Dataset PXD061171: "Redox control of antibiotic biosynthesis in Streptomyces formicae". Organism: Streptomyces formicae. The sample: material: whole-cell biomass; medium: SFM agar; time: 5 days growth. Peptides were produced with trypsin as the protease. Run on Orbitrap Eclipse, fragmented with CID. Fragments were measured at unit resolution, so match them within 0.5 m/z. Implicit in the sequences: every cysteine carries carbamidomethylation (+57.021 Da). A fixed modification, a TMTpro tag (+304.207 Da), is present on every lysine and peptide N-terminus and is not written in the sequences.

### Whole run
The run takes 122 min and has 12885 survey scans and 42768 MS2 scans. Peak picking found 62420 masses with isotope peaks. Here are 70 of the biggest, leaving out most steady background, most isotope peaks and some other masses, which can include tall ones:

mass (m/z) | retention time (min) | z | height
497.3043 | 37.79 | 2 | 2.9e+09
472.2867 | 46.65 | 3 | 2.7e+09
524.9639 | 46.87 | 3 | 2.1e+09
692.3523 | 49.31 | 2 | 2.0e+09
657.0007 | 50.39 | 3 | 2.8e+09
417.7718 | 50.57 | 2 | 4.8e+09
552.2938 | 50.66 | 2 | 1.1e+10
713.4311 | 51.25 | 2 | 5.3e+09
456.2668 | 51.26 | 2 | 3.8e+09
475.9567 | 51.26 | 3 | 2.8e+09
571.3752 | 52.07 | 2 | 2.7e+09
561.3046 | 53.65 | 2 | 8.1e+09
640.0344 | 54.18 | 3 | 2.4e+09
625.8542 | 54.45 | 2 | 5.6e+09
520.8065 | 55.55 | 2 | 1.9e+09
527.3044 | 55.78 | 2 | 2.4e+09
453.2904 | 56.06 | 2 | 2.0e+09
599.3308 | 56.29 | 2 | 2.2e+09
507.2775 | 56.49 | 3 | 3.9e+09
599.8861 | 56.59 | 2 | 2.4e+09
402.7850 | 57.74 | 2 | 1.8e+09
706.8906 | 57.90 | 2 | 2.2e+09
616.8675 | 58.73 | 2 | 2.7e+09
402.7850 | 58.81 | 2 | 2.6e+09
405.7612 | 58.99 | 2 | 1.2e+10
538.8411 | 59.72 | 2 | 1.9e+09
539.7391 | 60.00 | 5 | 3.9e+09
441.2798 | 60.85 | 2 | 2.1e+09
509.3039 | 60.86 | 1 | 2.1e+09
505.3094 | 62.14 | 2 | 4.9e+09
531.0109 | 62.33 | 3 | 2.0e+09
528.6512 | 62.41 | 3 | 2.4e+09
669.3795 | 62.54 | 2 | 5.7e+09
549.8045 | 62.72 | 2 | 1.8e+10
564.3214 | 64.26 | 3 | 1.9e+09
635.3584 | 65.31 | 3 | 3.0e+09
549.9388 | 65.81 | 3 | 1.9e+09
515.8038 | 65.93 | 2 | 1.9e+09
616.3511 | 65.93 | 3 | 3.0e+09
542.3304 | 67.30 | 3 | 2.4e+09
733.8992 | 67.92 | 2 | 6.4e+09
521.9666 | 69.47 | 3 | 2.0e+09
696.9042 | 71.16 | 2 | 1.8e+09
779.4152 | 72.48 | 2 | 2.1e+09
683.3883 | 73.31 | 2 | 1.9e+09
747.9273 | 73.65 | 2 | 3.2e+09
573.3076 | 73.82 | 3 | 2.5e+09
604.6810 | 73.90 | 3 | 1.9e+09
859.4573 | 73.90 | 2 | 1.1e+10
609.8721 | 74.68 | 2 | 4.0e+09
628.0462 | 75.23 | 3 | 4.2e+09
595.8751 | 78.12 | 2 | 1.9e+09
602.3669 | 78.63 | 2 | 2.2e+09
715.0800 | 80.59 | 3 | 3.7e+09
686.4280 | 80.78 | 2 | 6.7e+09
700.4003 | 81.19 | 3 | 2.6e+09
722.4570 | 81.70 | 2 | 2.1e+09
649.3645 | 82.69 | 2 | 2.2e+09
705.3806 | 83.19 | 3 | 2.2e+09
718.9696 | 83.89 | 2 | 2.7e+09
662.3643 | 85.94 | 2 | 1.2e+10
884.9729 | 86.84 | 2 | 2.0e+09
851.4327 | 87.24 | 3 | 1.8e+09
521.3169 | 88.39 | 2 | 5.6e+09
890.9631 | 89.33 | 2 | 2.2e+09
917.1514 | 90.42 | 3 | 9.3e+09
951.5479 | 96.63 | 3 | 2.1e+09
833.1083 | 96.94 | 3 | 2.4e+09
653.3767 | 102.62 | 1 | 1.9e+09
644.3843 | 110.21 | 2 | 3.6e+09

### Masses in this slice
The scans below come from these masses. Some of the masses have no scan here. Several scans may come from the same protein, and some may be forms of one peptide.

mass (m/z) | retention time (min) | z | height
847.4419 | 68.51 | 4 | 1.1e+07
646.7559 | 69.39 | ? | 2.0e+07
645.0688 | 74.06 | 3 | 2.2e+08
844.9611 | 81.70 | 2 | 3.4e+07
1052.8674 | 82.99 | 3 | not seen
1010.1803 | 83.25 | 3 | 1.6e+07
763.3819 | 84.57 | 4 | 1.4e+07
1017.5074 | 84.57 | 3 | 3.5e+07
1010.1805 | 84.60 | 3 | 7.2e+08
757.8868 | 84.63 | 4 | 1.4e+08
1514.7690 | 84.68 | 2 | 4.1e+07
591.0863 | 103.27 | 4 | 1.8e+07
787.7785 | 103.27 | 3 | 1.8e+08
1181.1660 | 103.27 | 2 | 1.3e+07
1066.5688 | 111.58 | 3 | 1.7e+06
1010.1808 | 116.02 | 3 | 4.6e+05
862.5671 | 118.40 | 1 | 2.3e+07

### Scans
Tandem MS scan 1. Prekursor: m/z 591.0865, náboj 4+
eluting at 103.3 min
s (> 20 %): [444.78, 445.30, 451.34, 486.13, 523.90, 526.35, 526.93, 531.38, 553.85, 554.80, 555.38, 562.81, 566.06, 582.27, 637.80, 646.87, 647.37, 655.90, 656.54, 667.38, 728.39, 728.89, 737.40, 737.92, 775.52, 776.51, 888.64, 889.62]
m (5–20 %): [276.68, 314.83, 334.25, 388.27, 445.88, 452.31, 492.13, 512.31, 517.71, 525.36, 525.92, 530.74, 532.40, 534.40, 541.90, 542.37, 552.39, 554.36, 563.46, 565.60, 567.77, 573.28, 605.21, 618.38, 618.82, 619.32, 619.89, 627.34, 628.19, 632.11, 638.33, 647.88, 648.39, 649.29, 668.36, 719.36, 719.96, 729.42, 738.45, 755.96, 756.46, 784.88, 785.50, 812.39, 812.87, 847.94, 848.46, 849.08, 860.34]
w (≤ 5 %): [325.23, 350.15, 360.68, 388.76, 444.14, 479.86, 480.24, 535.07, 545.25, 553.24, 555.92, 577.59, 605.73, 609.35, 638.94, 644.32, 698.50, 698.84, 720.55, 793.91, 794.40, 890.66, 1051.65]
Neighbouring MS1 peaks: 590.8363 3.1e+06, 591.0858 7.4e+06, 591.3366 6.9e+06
Proposed peptide: LLPFLYGEGTDLADTK (prob. 0.99)
Identified fragments: 655.90 -> y10++, 888.64 -> b5+, 451.34 -> y1+, 775.52 -> b4+, 737.40 -> y11++, 531.38 -> b2+, 889.62 -> b5+ iso1, 667.38 -> y3+, 562.81 -> y8++, 776.51 -> b4+ iso1, 552.39 -> y2+, 627.34 -> y9++, 738.45 -> y4+, 847.94 -> b13++, 334.25 -> y3++, 452.31 -> y1+ iso1, 276.68 -> y2++, 812.39 -> b12++, 755.96 -> b11++, 532.40 -> b2+ iso1, 668.36 -> y3+ iso1, 698.50 -> b10++, 1051.65 -> b6+, 553.24 -> y2+ iso1, 793.91 -> y12++

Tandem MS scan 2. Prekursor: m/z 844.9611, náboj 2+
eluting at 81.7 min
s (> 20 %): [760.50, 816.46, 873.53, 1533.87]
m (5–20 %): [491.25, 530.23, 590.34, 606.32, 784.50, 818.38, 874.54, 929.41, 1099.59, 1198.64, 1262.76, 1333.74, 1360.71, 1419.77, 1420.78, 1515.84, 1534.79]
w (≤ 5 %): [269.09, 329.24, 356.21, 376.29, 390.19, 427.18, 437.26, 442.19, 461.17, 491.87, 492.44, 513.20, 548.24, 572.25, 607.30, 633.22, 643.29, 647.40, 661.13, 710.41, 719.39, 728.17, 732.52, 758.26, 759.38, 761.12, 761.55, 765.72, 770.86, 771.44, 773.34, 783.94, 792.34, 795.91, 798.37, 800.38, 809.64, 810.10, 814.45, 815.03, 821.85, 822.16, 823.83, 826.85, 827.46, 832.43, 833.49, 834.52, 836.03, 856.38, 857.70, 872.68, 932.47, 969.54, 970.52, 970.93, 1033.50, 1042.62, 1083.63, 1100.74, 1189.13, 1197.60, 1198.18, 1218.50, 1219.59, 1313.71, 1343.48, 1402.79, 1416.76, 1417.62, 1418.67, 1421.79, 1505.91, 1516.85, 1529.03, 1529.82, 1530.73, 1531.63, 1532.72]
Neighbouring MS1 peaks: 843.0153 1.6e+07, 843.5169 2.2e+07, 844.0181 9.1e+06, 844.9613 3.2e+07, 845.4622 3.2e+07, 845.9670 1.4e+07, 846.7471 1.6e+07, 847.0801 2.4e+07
Proposed peptide: ADVGLIPEYASLH (prob. 0.99)
Identified fragments: 873.53 -> b6+, 816.46 -> y7+, 1533.87 -> b12+, 760.50 -> b5+, 1515.84 -> b12-H2O+, 1099.59 -> y10+, 590.34 -> y5+ or b3+, 1420.78 -> b11+, 874.54 -> b6+ iso1, 1333.74 -> b10+, 491.25 -> b2+, 1198.64 -> y11+, 1534.79 -> b12+ iso1, 1262.76 -> b9+, 929.41 -> y8+, 1402.79 -> b11-H2O+, 356.21 -> y3+, 798.37 -> y7-H2O+, 647.40 -> b4+, 719.39 -> y6+, 1100.74 -> y10+ iso1, 427.18 -> y4+, 836.03 -> precursor-H2O++, 1505.91 -> a12+, 1313.71 -> y12+, 732.52 -> a5+, 1516.85 -> b12-H2O+ iso1, 1421.79 -> b11+ iso1

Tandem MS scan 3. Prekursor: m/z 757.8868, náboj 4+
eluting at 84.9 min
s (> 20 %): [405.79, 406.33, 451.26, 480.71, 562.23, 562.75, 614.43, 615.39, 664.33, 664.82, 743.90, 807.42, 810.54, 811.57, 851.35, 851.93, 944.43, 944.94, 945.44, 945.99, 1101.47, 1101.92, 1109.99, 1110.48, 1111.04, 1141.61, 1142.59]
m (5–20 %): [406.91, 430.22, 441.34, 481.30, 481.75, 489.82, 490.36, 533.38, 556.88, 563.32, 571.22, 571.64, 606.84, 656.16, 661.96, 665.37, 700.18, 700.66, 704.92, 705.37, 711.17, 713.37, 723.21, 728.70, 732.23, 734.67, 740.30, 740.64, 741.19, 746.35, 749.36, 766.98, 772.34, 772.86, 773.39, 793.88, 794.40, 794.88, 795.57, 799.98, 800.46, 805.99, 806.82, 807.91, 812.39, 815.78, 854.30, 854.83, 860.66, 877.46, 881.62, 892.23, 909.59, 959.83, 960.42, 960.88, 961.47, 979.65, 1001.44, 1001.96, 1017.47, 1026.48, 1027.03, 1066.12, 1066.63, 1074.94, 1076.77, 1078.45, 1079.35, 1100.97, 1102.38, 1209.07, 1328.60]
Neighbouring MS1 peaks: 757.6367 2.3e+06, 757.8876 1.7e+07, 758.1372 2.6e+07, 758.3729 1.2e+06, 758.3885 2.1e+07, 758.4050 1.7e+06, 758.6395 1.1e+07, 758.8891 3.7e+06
Proposed peptide: DISGSLTYWDTSDATTEAPVYK (prob. 0.99)
Identified fragments: 614.43 -> y2+, 810.54 -> y4+, 405.79 -> y4++, 944.94 -> y14++, 1110.48 -> b18++, 451.26 -> y1+, 811.57 -> y4+ iso1, 1141.61 -> b8+, 615.39 -> y2+ iso1, 851.35 -> y13++, 877.46 -> b6+, 713.37 -> y3+, 533.38 -> b2+, 793.88 -> y12++, 772.34 -> b11++, 1076.77 -> y16++, 1074.94 -> b17++, 881.62 -> y5+, 606.84 -> y8++, 746.35 -> b5-H2O+

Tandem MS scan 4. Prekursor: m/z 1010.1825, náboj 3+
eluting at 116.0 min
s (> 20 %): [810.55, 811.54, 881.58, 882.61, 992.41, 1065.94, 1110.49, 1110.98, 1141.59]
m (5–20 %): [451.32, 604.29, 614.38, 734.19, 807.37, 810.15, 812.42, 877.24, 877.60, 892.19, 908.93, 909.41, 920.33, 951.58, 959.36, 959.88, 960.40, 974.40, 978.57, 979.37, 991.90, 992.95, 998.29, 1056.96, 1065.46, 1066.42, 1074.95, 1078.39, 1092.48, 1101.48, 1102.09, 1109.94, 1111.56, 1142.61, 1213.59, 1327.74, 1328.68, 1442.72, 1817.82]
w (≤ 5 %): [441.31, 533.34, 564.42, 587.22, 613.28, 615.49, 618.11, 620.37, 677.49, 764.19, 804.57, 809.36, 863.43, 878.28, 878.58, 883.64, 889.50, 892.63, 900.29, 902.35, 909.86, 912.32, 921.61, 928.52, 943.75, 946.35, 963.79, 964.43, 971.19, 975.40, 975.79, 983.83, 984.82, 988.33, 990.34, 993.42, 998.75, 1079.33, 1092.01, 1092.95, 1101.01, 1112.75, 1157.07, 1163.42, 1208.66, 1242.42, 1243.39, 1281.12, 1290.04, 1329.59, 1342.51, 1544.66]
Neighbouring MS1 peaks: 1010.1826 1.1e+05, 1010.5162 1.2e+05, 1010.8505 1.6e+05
Same neutral mass as scan 3, at another charge, but 31 min later. Recurring here: that scan's b2+, b6+, b8+, b18++, y1+, y2+, y4+ and y5+.
Proposed peptide: DISGSLTYWDTSDATTEAPVYK (prob. 0.99)
Identified fragments: 810.55 -> y4+, 881.58 -> y5+, 1110.49 -> b18++, 811.54 -> y4+ iso1, 1141.59 -> b8+, 882.61 -> y5+ iso1, 1065.46 -> b17-H2O++, 614.38 -> y2+, 1142.61 -> b8+ iso1, 909.41 -> b14++, 1101.48 -> b18-H2O++ or b18-NH3++, 451.32 -> y1+, 1327.74 -> b9+, 1328.68 -> b9+ iso1, 959.88 -> b15++, 978.57 -> b7+, 877.60 -> b6+, 1442.72 -> b10+, 441.31 -> y5++, 533.34 -> b2+, 615.49 -> y2+ iso1, 677.49 -> b4+, 620.37 -> b3+

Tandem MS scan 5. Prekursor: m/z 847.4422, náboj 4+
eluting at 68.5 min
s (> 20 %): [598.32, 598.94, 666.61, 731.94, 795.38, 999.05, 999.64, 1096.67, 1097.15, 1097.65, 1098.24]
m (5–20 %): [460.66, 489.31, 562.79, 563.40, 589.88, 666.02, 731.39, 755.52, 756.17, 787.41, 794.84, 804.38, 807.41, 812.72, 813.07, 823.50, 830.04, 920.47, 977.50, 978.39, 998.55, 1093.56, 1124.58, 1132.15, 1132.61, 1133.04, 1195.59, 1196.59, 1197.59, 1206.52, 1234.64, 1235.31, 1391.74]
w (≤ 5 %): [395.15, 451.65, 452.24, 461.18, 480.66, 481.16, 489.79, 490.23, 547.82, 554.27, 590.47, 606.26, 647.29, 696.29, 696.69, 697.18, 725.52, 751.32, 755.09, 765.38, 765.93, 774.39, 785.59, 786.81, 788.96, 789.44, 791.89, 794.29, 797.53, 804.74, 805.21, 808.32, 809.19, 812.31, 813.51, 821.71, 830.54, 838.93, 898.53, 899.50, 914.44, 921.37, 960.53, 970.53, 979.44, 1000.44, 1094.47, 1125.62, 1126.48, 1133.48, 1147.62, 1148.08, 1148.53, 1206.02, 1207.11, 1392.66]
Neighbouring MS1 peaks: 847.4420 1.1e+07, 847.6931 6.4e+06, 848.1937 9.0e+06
Proposed peptide: GDESNLGFAPVPAGSTGKPQAPTGGHDLT (prob. 0.99)
Identified fragments: 1096.67 -> y20++, 598.32 -> b9++, 755.52 -> y21+++, 998.55 -> y18++, 1195.59 -> b9+, 489.31 -> b7++, 562.79 -> b8++, 1196.59 -> b9+ iso1, 731.39 -> y20+++, 807.41 -> b5+, 977.50 -> b7+, 823.50 -> y23+++, 1132.15 -> y21++, 920.47 -> b6+, 1124.58 -> b8+, 1093.56 -> y11+, 1391.74 -> b11+, 1125.62 -> b8+ iso1, 606.26 -> b3+, 1392.66 -> b11+ iso1, 797.53 -> y8+, 808.32 -> b5+ iso1, 1094.47 -> y11+ iso1, 921.37 -> b6+ iso1

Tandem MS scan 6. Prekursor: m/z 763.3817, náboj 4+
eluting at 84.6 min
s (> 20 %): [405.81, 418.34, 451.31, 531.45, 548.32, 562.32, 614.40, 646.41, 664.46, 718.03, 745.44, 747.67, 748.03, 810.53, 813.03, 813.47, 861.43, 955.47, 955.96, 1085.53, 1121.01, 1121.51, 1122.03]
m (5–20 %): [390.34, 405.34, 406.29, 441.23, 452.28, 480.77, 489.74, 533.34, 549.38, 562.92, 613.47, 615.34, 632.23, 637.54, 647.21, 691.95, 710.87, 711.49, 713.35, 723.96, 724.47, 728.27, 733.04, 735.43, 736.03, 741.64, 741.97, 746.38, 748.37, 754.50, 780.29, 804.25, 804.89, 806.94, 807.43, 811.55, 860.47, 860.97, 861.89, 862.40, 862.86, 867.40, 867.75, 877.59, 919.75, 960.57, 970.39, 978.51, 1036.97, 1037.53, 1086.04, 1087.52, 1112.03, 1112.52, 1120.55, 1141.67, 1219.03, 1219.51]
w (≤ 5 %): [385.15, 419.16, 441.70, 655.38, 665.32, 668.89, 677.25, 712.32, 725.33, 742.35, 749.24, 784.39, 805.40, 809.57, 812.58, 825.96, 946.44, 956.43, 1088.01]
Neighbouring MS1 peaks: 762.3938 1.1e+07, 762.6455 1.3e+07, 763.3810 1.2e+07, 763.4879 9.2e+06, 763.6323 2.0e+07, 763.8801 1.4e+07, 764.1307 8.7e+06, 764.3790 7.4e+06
Compared with scan 4, this peptide measures about 21.97 Da heavier. The peaks in common include that scan's b2+, b4+, b6+, b7+, b8+, y1+, y2+ and y4+. Moved by the same mass, divided by the ion's charge: that scan's b15++ to 970.39, b18++ to 1121.01.
Proposed peptide: DISGSLTYWDTSDATTEAPVYK plus a sodium ion in place of a proton (+21.982 Da), site not determined (prob. 0.90)
Identified fragments: 1121.01 -> b18++, 614.40 -> y2+, 810.53 -> y4+, 405.81 -> y4++, 451.31 -> y1+, 1085.53 -> b17++, 955.47 -> y14++, 1141.67 -> b8+, 811.55 -> y4+ iso1, 1036.97 -> y15++, 615.34 -> y2+ iso1, 754.50 -> y11++, 960.57 -> b7-H2O+, 713.35 -> y3+, 978.51 -> b7+, 1219.03 -> b20++, 877.59 -> b6+, 970.39 -> b15++, 452.28 -> y1+ iso1, 804.89 -> y12++, 1087.52 -> y16++, 533.34 -> b2+, 677.25 -> b4+

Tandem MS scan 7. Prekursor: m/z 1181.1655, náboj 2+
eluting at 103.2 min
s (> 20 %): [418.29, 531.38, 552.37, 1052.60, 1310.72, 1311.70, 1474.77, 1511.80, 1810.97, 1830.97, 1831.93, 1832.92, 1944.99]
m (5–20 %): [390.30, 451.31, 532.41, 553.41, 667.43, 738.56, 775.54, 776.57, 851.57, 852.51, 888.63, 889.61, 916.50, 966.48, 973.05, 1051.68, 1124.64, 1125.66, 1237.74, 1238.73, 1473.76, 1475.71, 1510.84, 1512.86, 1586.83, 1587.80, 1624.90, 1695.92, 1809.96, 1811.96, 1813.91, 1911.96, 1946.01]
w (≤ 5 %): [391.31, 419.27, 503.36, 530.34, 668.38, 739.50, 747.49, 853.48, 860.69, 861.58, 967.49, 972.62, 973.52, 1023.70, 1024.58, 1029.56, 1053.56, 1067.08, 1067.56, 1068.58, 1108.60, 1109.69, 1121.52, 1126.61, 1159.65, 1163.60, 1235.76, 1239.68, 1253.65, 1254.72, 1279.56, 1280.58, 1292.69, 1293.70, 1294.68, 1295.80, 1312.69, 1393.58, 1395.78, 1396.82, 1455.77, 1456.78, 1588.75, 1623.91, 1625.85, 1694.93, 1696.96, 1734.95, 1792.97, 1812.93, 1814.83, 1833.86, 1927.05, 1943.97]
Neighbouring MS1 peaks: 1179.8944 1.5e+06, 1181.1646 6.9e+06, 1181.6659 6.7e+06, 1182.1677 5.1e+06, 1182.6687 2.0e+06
Same neutral mass as scan 1, in a different charge state and at about the same time. Recurring here: that scan's b2+, b4+, b5+, b6+, y1+, y2+, y3+ and y4+.
Proposed peptide: LLPFLYGEGTDLADTK (prob. 0.99)
Identified fragments: 531.38 -> b2+, 1310.72 -> y10+, 552.37 -> y2+, 418.29 -> b1+, 1830.97 -> y14+, 851.57 -> y5+, 1473.76 -> y11+, 1124.64 -> y8+, 1051.68 -> b6+, 888.63 -> b5+, 1125.66 -> y8+ iso1, 532.41 -> b2+ iso1, 1510.84 -> b11+, 667.43 -> y3+, 852.51 -> y5+ iso1, 1813.91 -> y14-NH3+, 1237.74 -> b8+, 775.54 -> b4+, 553.41 -> y2+ iso1, 451.31 -> y1+, 1809.96 -> b14+, 738.56 -> y4+, 1586.83 -> y12+, 390.30 -> a1+, 966.48 -> y6+, 419.27 -> b1+ iso1, 1253.65 -> y9+, 1108.60 -> b7+, 1694.93 -> b13+, 1623.91 -> b12+, 1943.97 -> y15+, 668.38 -> y3+ iso1, 739.50 -> y4+ iso1, 1395.78 -> b10+, 967.49 -> y6+ iso1, 1067.56 -> y7+, 503.36 -> a2+, 747.49 -> a4+, 1292.69 -> y10-H2O+, 1023.70 -> a6+, 860.69 -> a5+, 1792.97 -> b14-NH3+, 1814.83 -> y14-NH3+ iso1, 1456.78 -> y11-NH3+, 1294.68 -> b9+, 1927.05 -> y15-NH3+, 1455.77 -> y11-H2O+

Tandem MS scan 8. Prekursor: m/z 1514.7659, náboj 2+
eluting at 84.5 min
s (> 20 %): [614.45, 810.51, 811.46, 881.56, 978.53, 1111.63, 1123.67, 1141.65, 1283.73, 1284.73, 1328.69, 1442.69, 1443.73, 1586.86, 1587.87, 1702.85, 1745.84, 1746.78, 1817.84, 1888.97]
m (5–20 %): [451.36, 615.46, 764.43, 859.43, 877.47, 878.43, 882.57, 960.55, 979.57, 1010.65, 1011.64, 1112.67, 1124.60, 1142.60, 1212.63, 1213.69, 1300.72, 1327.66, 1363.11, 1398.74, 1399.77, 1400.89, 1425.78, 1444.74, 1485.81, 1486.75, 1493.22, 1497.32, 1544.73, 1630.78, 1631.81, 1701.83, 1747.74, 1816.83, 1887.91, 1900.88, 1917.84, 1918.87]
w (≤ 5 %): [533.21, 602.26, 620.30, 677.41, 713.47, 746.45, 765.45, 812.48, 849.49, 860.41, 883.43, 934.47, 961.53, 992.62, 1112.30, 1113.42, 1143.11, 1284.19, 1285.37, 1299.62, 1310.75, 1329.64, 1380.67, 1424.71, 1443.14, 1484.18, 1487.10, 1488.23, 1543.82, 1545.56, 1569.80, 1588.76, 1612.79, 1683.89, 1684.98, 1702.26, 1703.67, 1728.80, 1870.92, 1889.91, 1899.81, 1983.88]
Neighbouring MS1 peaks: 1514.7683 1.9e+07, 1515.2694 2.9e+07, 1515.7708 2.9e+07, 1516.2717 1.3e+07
The same neutral mass as scan 3, in a different charge state and at about the same time. Recurring here: that scan's b2+, b6+, b8+, y1+, y2+, y3+, y4+ and y5+.
Proposed peptide: DISGSLTYWDTSDATTEAPVYK (prob. 0.99)
Identified fragments: 810.51 -> y4+, 1442.69 -> b10+, 1283.73 -> y9+, 811.46 -> y4+ iso1, 881.56 -> y5+, 1745.84 -> b13+, 1586.86 -> y12+, 614.45 -> y2+, 1141.65 -> b8+, 978.53 -> b7+, 1123.67 -> b8-H2O+, 1111.63 -> y7+, 1327.66 -> b9+, 882.57 -> y5+ iso1, 1212.63 -> y8+, 1887.91 -> y14+, 1918.87 -> b15+ iso1, 1142.60 -> b8+ iso1, 877.47 -> b6+, 1701.83 -> y13+, 1124.60 -> b8-H2O+ iso1, 1816.83 -> b14+, 1486.75 -> y11+ iso1, 1917.84 -> b15+, 1213.69 -> y8+ iso1, 1398.74 -> y10+, 1485.81 -> y11+, 1010.65 -> y6+, 451.36 -> y1+, 960.55 -> b7-H2O+, 1631.81 -> b12+ iso1, 979.57 -> b7+ iso1, 1011.64 -> y6+ iso1, 615.46 -> y2+ iso1, 764.43 -> b5+, 1630.78 -> b12+, 859.43 -> b6-H2O+, 878.43 -> b6+ iso1, 1612.79 -> b12-H2O+, 849.49 -> a6+, 1543.82 -> b11+, 713.47 -> y3+, 1870.92 -> y14-NH3+, 677.41 -> b4+, 1728.80 -> b13-NH3+, 620.30 -> b3+, 746.45 -> b5-H2O+, 1569.80 -> y12-NH3+, 1299.62 -> a9+, 1683.89 -> y13-H2O+, 860.41 -> b6-H2O+ iso1, 1380.67 -> y10-H2O+, 765.45 -> b5+ iso1, 602.26 -> b3-H2O+, 1899.81 -> b15-H2O+, 992.62 -> y6-H2O+, 533.21 -> b2+, 1424.71 -> b10-H2O+

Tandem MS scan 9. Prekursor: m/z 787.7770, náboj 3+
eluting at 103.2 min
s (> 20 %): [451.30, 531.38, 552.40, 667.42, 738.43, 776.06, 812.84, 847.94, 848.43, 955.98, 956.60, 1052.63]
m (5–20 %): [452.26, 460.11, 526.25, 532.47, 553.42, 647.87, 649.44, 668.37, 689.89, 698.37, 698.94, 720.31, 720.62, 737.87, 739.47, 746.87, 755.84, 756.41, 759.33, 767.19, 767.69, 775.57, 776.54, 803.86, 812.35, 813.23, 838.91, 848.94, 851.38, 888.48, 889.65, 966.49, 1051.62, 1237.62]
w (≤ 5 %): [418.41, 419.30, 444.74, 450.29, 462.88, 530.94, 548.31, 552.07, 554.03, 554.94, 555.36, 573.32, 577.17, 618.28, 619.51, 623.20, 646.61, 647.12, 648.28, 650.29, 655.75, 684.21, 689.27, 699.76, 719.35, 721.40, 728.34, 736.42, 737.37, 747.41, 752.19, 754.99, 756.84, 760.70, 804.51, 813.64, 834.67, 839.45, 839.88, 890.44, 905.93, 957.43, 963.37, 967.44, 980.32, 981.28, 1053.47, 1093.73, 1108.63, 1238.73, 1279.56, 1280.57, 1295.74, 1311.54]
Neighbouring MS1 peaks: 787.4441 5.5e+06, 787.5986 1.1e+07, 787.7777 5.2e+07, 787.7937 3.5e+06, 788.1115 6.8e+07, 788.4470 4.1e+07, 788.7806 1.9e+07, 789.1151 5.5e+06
Same neutral mass as scan 7, at another charge and at about the same time. Recurring here: scan 7's b6+, b7+, b8+, y1+, y2+, y3+, y4+ and y6+.
Proposed peptide: LLPFLYGEGTDLADTK (prob. 0.99)
Identified fragments: 667.42 -> y3+, 848.43 -> b13++, 451.30 -> y1+, 738.43 -> y4+, 955.98 -> b15++, 552.40 -> y2+, 812.84 -> b12++, 531.38 -> b2+, 649.44 -> y3-H2O+, 1051.62 -> b6+, 888.48 -> b5+, 668.37 -> y3+ iso1, 746.87 -> b11-H2O++, 739.47 -> y4+ iso1, 889.65 -> b5+ iso1, 698.37 -> b10++, 553.42 -> y2+ iso1, 775.57 -> b4+, 452.26 -> y1+ iso1, 532.47 -> b2+ iso1, 966.49 -> y6+, 1237.62 -> b8+, 1238.73 -> b8+ iso1, 737.37 -> y11++, 1108.63 -> b7+, 650.29 -> y3-H2O+ iso1, 967.44 -> y6+ iso1

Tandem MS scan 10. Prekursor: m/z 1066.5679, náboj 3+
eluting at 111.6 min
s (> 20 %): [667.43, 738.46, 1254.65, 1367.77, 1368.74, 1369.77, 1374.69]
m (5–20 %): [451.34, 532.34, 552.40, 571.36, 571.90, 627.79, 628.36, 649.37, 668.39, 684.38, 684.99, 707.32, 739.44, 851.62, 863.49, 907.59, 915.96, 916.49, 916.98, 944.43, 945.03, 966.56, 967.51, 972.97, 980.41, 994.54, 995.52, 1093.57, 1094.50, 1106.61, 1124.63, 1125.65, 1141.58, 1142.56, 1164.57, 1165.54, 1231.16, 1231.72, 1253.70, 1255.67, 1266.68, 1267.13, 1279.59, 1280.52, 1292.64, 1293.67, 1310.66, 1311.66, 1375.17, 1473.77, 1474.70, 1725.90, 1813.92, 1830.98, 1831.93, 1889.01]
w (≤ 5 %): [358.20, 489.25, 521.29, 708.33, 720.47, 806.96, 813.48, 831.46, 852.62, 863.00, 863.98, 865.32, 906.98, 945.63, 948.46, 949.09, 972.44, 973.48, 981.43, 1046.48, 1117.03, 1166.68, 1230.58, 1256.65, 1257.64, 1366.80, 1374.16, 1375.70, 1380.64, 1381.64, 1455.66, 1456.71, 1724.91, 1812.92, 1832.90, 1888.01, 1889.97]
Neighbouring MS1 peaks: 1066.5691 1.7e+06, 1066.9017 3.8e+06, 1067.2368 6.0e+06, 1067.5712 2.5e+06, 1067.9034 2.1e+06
Relative to scan 1, the neutral mass is about 836.36 Da heavier. Recurring here: scan 1's y1+, y2+, y3+ and y4+. Moved by the same mass: scan 1's b2+ to 1367.77 (b9+ here), b5+ to 1724.91 (b12+ here), b6+ to 1888.01 (b13+ here).
Proposed peptide: LNPDSYFLLPFLYGEGTDLADTK (prob. 0.99)
Identified fragments: 1367.77 -> b9+, 1368.74 -> b9+ iso1, 667.43 -> y3+, 1254.65 -> b8+, 1374.69 -> b22++, 738.46 -> y4+, 1255.67 -> b8+ iso1, 1124.63 -> y8+, 1310.66 -> y10+, 627.79 -> b8++ or y9++, 552.40 -> y2+, 1311.66 -> y10+ iso1, 451.34 -> y1+, 851.62 -> y5+, 915.96 -> y14++, 994.54 -> b6+, 966.56 -> y6+, 1125.65 -> y8+ iso1, 1141.58 -> b7+, 571.36 -> b7++, 1093.57 -> y17-H2O++, 668.39 -> y3+ iso1, 739.44 -> y4+ iso1, 1292.64 -> y10-H2O+, 1473.77 -> y11+, 1142.56 -> b7+ iso1, 649.37 -> y3-H2O+, 1813.92 -> y14-NH3+, 1830.98 -> y14+, 995.52 -> b6+ iso1, 1253.70 -> y9+, 1106.61 -> y8-H2O+, 967.51 -> y6+ iso1, 1474.70 -> y11+ iso1, 532.34 -> b2+, 720.47 -> y4-H2O+, 852.62 -> y5+ iso1, 863.00 -> b12++, 1812.92 -> y14-H2O+, 1724.91 -> b12+, 813.48 -> b5-H2O+, 1888.01 -> b13+, 972.44 -> y15++, 948.46 -> y6-H2O+, 831.46 -> b5+

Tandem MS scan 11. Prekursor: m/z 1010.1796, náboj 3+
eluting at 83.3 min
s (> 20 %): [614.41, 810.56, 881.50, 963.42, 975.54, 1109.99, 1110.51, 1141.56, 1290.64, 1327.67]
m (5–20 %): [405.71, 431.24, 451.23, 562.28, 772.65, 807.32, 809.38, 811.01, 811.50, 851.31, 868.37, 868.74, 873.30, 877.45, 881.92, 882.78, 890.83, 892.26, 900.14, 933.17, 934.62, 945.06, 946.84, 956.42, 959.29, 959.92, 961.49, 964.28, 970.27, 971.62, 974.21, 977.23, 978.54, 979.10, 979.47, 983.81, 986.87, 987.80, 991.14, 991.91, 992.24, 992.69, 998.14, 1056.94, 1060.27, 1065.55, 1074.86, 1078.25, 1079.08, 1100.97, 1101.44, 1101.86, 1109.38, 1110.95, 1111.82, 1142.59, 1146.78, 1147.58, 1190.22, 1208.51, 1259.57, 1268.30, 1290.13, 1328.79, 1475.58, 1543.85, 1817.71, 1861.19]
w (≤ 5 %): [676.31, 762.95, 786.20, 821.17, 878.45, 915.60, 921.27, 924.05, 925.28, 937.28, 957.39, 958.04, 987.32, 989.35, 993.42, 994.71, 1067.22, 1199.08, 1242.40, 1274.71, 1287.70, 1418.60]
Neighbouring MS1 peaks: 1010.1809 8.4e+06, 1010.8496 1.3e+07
The same neutral mass as scan 8, at another charge. The peaks in common include scan 8's b7+, b8+, b9+, b11+, y1+, y2+, y4+ and y5+.
Proposed peptide: DISGSLTYWDTSDATTEAPVYK (prob. 0.90)
Identified fragments: 810.56 -> y4+, 1109.99 -> b18++, 1141.56 -> b8+, 1327.67 -> b9+, 881.50 -> y5+, 614.41 -> y2+, 978.54 -> b7+, 1100.97 -> b18-H2O++, 1065.55 -> b17-H2O++, 1142.59 -> b8+ iso1, 877.45 -> b6+, 405.71 -> y4++, 451.23 -> y1+, 961.49 -> b7-NH3+, 1328.79 -> b9+ iso1, 1543.85 -> b11+, 1199.08 -> b20-H2O++, 878.45 -> b6+ iso1

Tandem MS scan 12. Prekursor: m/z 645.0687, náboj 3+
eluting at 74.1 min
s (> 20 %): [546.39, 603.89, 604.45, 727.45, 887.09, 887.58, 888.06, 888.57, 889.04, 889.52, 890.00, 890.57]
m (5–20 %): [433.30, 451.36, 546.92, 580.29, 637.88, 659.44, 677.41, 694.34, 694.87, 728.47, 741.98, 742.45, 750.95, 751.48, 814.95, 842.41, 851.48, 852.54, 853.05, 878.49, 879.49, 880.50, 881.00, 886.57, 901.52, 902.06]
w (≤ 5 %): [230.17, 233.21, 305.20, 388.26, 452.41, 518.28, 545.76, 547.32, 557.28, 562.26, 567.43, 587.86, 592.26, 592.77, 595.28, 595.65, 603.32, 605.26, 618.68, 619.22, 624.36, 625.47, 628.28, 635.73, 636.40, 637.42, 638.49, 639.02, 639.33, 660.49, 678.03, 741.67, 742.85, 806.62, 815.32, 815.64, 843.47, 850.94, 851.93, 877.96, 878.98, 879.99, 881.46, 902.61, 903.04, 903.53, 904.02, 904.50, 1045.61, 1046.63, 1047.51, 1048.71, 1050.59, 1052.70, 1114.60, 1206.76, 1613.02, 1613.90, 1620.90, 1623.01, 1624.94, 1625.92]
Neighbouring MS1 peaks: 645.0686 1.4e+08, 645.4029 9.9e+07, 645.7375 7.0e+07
Proposed peptide: QLIKDFEK (prob. 0.99)
Identified fragments: 603.89 -> b5++, 727.45 -> y3+, 546.39 -> b2+, 741.98 -> b7++ or y7-H2O++, 750.95 -> y7++, 451.36 -> y1+, 580.29 -> y2+, 842.41 -> y4+, 728.47 -> y3+ iso1, 677.41 -> b6++, 433.30 -> b1+, 637.88 -> y5++, 659.44 -> b3+, 843.47 -> y4+ iso1, 660.49 -> b3+ iso1, 1206.76 -> b5+, 452.41 -> y1+ iso1

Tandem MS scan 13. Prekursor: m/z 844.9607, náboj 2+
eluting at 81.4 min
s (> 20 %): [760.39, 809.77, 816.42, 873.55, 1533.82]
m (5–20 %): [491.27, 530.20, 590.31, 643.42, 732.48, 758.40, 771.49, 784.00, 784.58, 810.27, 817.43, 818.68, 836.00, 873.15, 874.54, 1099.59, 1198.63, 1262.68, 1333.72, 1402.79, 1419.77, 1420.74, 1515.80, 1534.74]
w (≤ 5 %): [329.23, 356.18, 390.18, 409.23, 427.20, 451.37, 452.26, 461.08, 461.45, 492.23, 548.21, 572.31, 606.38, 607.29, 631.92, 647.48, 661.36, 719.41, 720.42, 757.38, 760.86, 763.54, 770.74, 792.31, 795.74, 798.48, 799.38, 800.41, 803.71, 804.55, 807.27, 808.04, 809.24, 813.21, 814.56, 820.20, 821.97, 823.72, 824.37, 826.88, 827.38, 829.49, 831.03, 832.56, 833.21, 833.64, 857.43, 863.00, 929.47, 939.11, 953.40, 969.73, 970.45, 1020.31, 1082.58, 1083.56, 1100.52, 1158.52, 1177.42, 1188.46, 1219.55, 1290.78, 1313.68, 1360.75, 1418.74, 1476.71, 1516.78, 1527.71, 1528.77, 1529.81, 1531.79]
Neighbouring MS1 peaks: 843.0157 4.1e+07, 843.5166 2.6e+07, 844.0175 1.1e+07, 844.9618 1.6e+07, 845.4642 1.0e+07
The same precursor as scan 2 and at about the same time. Recurring here: that scan's b12+, y3+, y4+, y6+, y7+, y8+, y11+ and y12+.
Proposed peptide: ADVGLIPEYASLH (prob. 0.99)
Identified fragments: 873.55 -> b6+, 816.42 -> y7+, 760.39 -> b5+, 1533.82 -> b12+, 1515.80 -> b12-H2O+, 590.31 -> y5+ or b3+, 1099.59 -> y10+ or b8+, 1420.74 -> b11+, 1333.72 -> b10+, 491.27 -> b2+, 1262.68 -> b9+, 1534.74 -> b12+ iso1, 817.43 -> y7+ iso1, 1198.63 -> y11+, 874.54 -> b6+ iso1, 1402.79 -> b11-H2O+, 732.48 -> a5+, 1313.68 -> y12+, 929.47 -> y8+, 356.18 -> y3+, 719.41 -> y6+, 647.48 -> b4+, 427.20 -> y4+, 492.23 -> b2+ iso1

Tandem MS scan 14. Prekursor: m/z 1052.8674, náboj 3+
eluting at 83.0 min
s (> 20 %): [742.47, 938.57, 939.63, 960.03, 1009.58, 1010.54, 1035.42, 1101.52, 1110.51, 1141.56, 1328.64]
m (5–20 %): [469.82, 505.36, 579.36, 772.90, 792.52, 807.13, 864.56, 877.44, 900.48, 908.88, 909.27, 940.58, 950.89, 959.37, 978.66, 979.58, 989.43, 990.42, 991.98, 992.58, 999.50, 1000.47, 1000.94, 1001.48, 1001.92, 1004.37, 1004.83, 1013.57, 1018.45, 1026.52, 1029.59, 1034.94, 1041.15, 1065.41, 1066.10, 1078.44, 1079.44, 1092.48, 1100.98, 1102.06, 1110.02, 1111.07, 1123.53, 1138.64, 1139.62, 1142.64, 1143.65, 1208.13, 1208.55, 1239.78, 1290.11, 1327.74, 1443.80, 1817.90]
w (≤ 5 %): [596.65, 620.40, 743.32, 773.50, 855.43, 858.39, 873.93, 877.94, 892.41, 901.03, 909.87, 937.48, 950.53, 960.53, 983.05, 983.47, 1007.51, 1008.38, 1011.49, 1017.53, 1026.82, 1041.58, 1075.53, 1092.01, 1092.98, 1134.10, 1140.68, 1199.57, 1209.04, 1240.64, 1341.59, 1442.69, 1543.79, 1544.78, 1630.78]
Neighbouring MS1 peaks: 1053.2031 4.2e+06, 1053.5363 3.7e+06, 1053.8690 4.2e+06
Against scan 4, the neutral mass is about 128.05 Da heavier. The peaks in common include that scan's b3+, b6+, b7+, b8+, b9+, b10+, b14++ and b18++. Shifted by that mass: scan 4's y1+ to 579.36 (y2+ here), y2+ to 742.47 (y3+ here), y4+ to 938.57 (y5+ here), y5+ to 1009.58 (y6+ here).
Proposed peptide: DISGSLTYWDTSDATTEAPVYKQ (prob. 0.99)
Identified fragments: 938.57 -> y5+, 1009.58 -> y6+, 939.63 -> y5+ iso1, 1010.54 -> y6+ iso1, 1110.51 -> b18++, 1141.56 -> b8+, 742.47 -> y3+, 1000.94 -> b16-H2O++, 1327.74 -> b9+, 1142.64 -> b8+ iso1, 992.58 -> y6-NH3+, 978.66 -> b7+, 1138.64 -> y7+, 959.37 -> b15++, 579.36 -> y2+, 909.27 -> b14++, 1139.62 -> y7+ iso1, 505.36 -> a2+ or y6++, 1208.55 -> b20++, 469.82 -> y5++, 877.44 -> b6+, 1100.98 -> b18-H2O++, 1239.78 -> y8+, 743.32 -> y3+ iso1, 1442.69 -> b10+, 1543.79 -> b11+, 1630.78 -> b12+, 1544.78 -> b11+ iso1, 620.40 -> b3+

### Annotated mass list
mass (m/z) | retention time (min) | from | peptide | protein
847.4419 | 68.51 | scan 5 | GDESNLGFAPVPAGSTGKPQAPTGGHDLT | Maltose/maltodextrin ABC transporter, substrate binding periplasmic protein MalE (A0A291Q685)
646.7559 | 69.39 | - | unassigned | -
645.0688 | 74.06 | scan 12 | QLIKDFEK | Maltose/maltodextrin ABC transporter, substrate binding periplasmic protein MalE (A0A291Q685)
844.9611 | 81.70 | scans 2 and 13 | ADVGLIPEYASLH | Maltose/maltodextrin ABC transporter, substrate binding periplasmic protein MalE (A0A291Q685)
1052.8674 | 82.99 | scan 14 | DISGSLTYWDTSDATTEAPVYKQ | Maltose/maltodextrin ABC transporter, substrate binding periplasmic protein MalE (A0A291Q685)
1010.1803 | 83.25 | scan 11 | DISGSLTYWDTSDATTEAPVYK | Maltose/maltodextrin ABC transporter, substrate binding periplasmic protein MalE (A0A291Q685)
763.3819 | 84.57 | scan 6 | DISGSLTYWDTSDATTEAPVYK with a sodium ion in place of a proton (+21.982 Da) (unlocalised) | Maltose/maltodextrin ABC transporter, substrate binding periplasmic protein MalE (A0A291Q685)
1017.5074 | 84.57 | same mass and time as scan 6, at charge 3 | DISGSLTYWDTSDATTEAPVYK and a sodium ion in place of a proton (+21.982 Da), position not fixed by the fragments | Maltose/maltodextrin ABC transporter, substrate binding periplasmic protein MalE (A0A291Q685)
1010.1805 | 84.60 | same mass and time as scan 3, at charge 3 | DISGSLTYWDTSDATTEAPVYK | Maltose/maltodextrin ABC transporter, substrate binding periplasmic protein MalE (A0A291Q685)
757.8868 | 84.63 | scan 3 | DISGSLTYWDTSDATTEAPVYK | Maltose/maltodextrin ABC transporter, substrate binding periplasmic protein MalE (A0A291Q685)
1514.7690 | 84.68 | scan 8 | DISGSLTYWDTSDATTEAPVYK | Maltose/maltodextrin ABC transporter, substrate binding periplasmic protein MalE (A0A291Q685)
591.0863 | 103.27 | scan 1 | LLPFLYGEGTDLADTK | Maltose/maltodextrin ABC transporter, substrate binding periplasmic protein MalE (A0A291Q685)
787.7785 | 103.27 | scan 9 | LLPFLYGEGTDLADTK | Maltose/maltodextrin ABC transporter, substrate binding periplasmic protein MalE (A0A291Q685)
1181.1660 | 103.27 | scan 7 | LLPFLYGEGTDLADTK | Maltose/maltodextrin ABC transporter, substrate binding periplasmic protein MalE (A0A291Q685)
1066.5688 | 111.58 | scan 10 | LNPDSYFLLPFLYGEGTDLADTK | Maltose/maltodextrin ABC transporter, substrate binding periplasmic protein MalE (A0A291Q685)
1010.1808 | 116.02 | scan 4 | DISGSLTYWDTSDATTEAPVYK | Maltose/maltodextrin ABC transporter, substrate binding periplasmic protein MalE (A0A291Q685)
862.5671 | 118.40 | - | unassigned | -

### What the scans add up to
- Scans 1, 2, 3, 4, 5, 6, 7, 8, 9, 10, 11, 12, 13 and 14: 7 peptides of Maltose/maltodextrin ABC transporter, substrate binding periplasmic protein MalE (KY5_2223, A0A291Q685). These scans cover residues 38-67, 104-116, 200-222 and 290-318 of its 431 residues.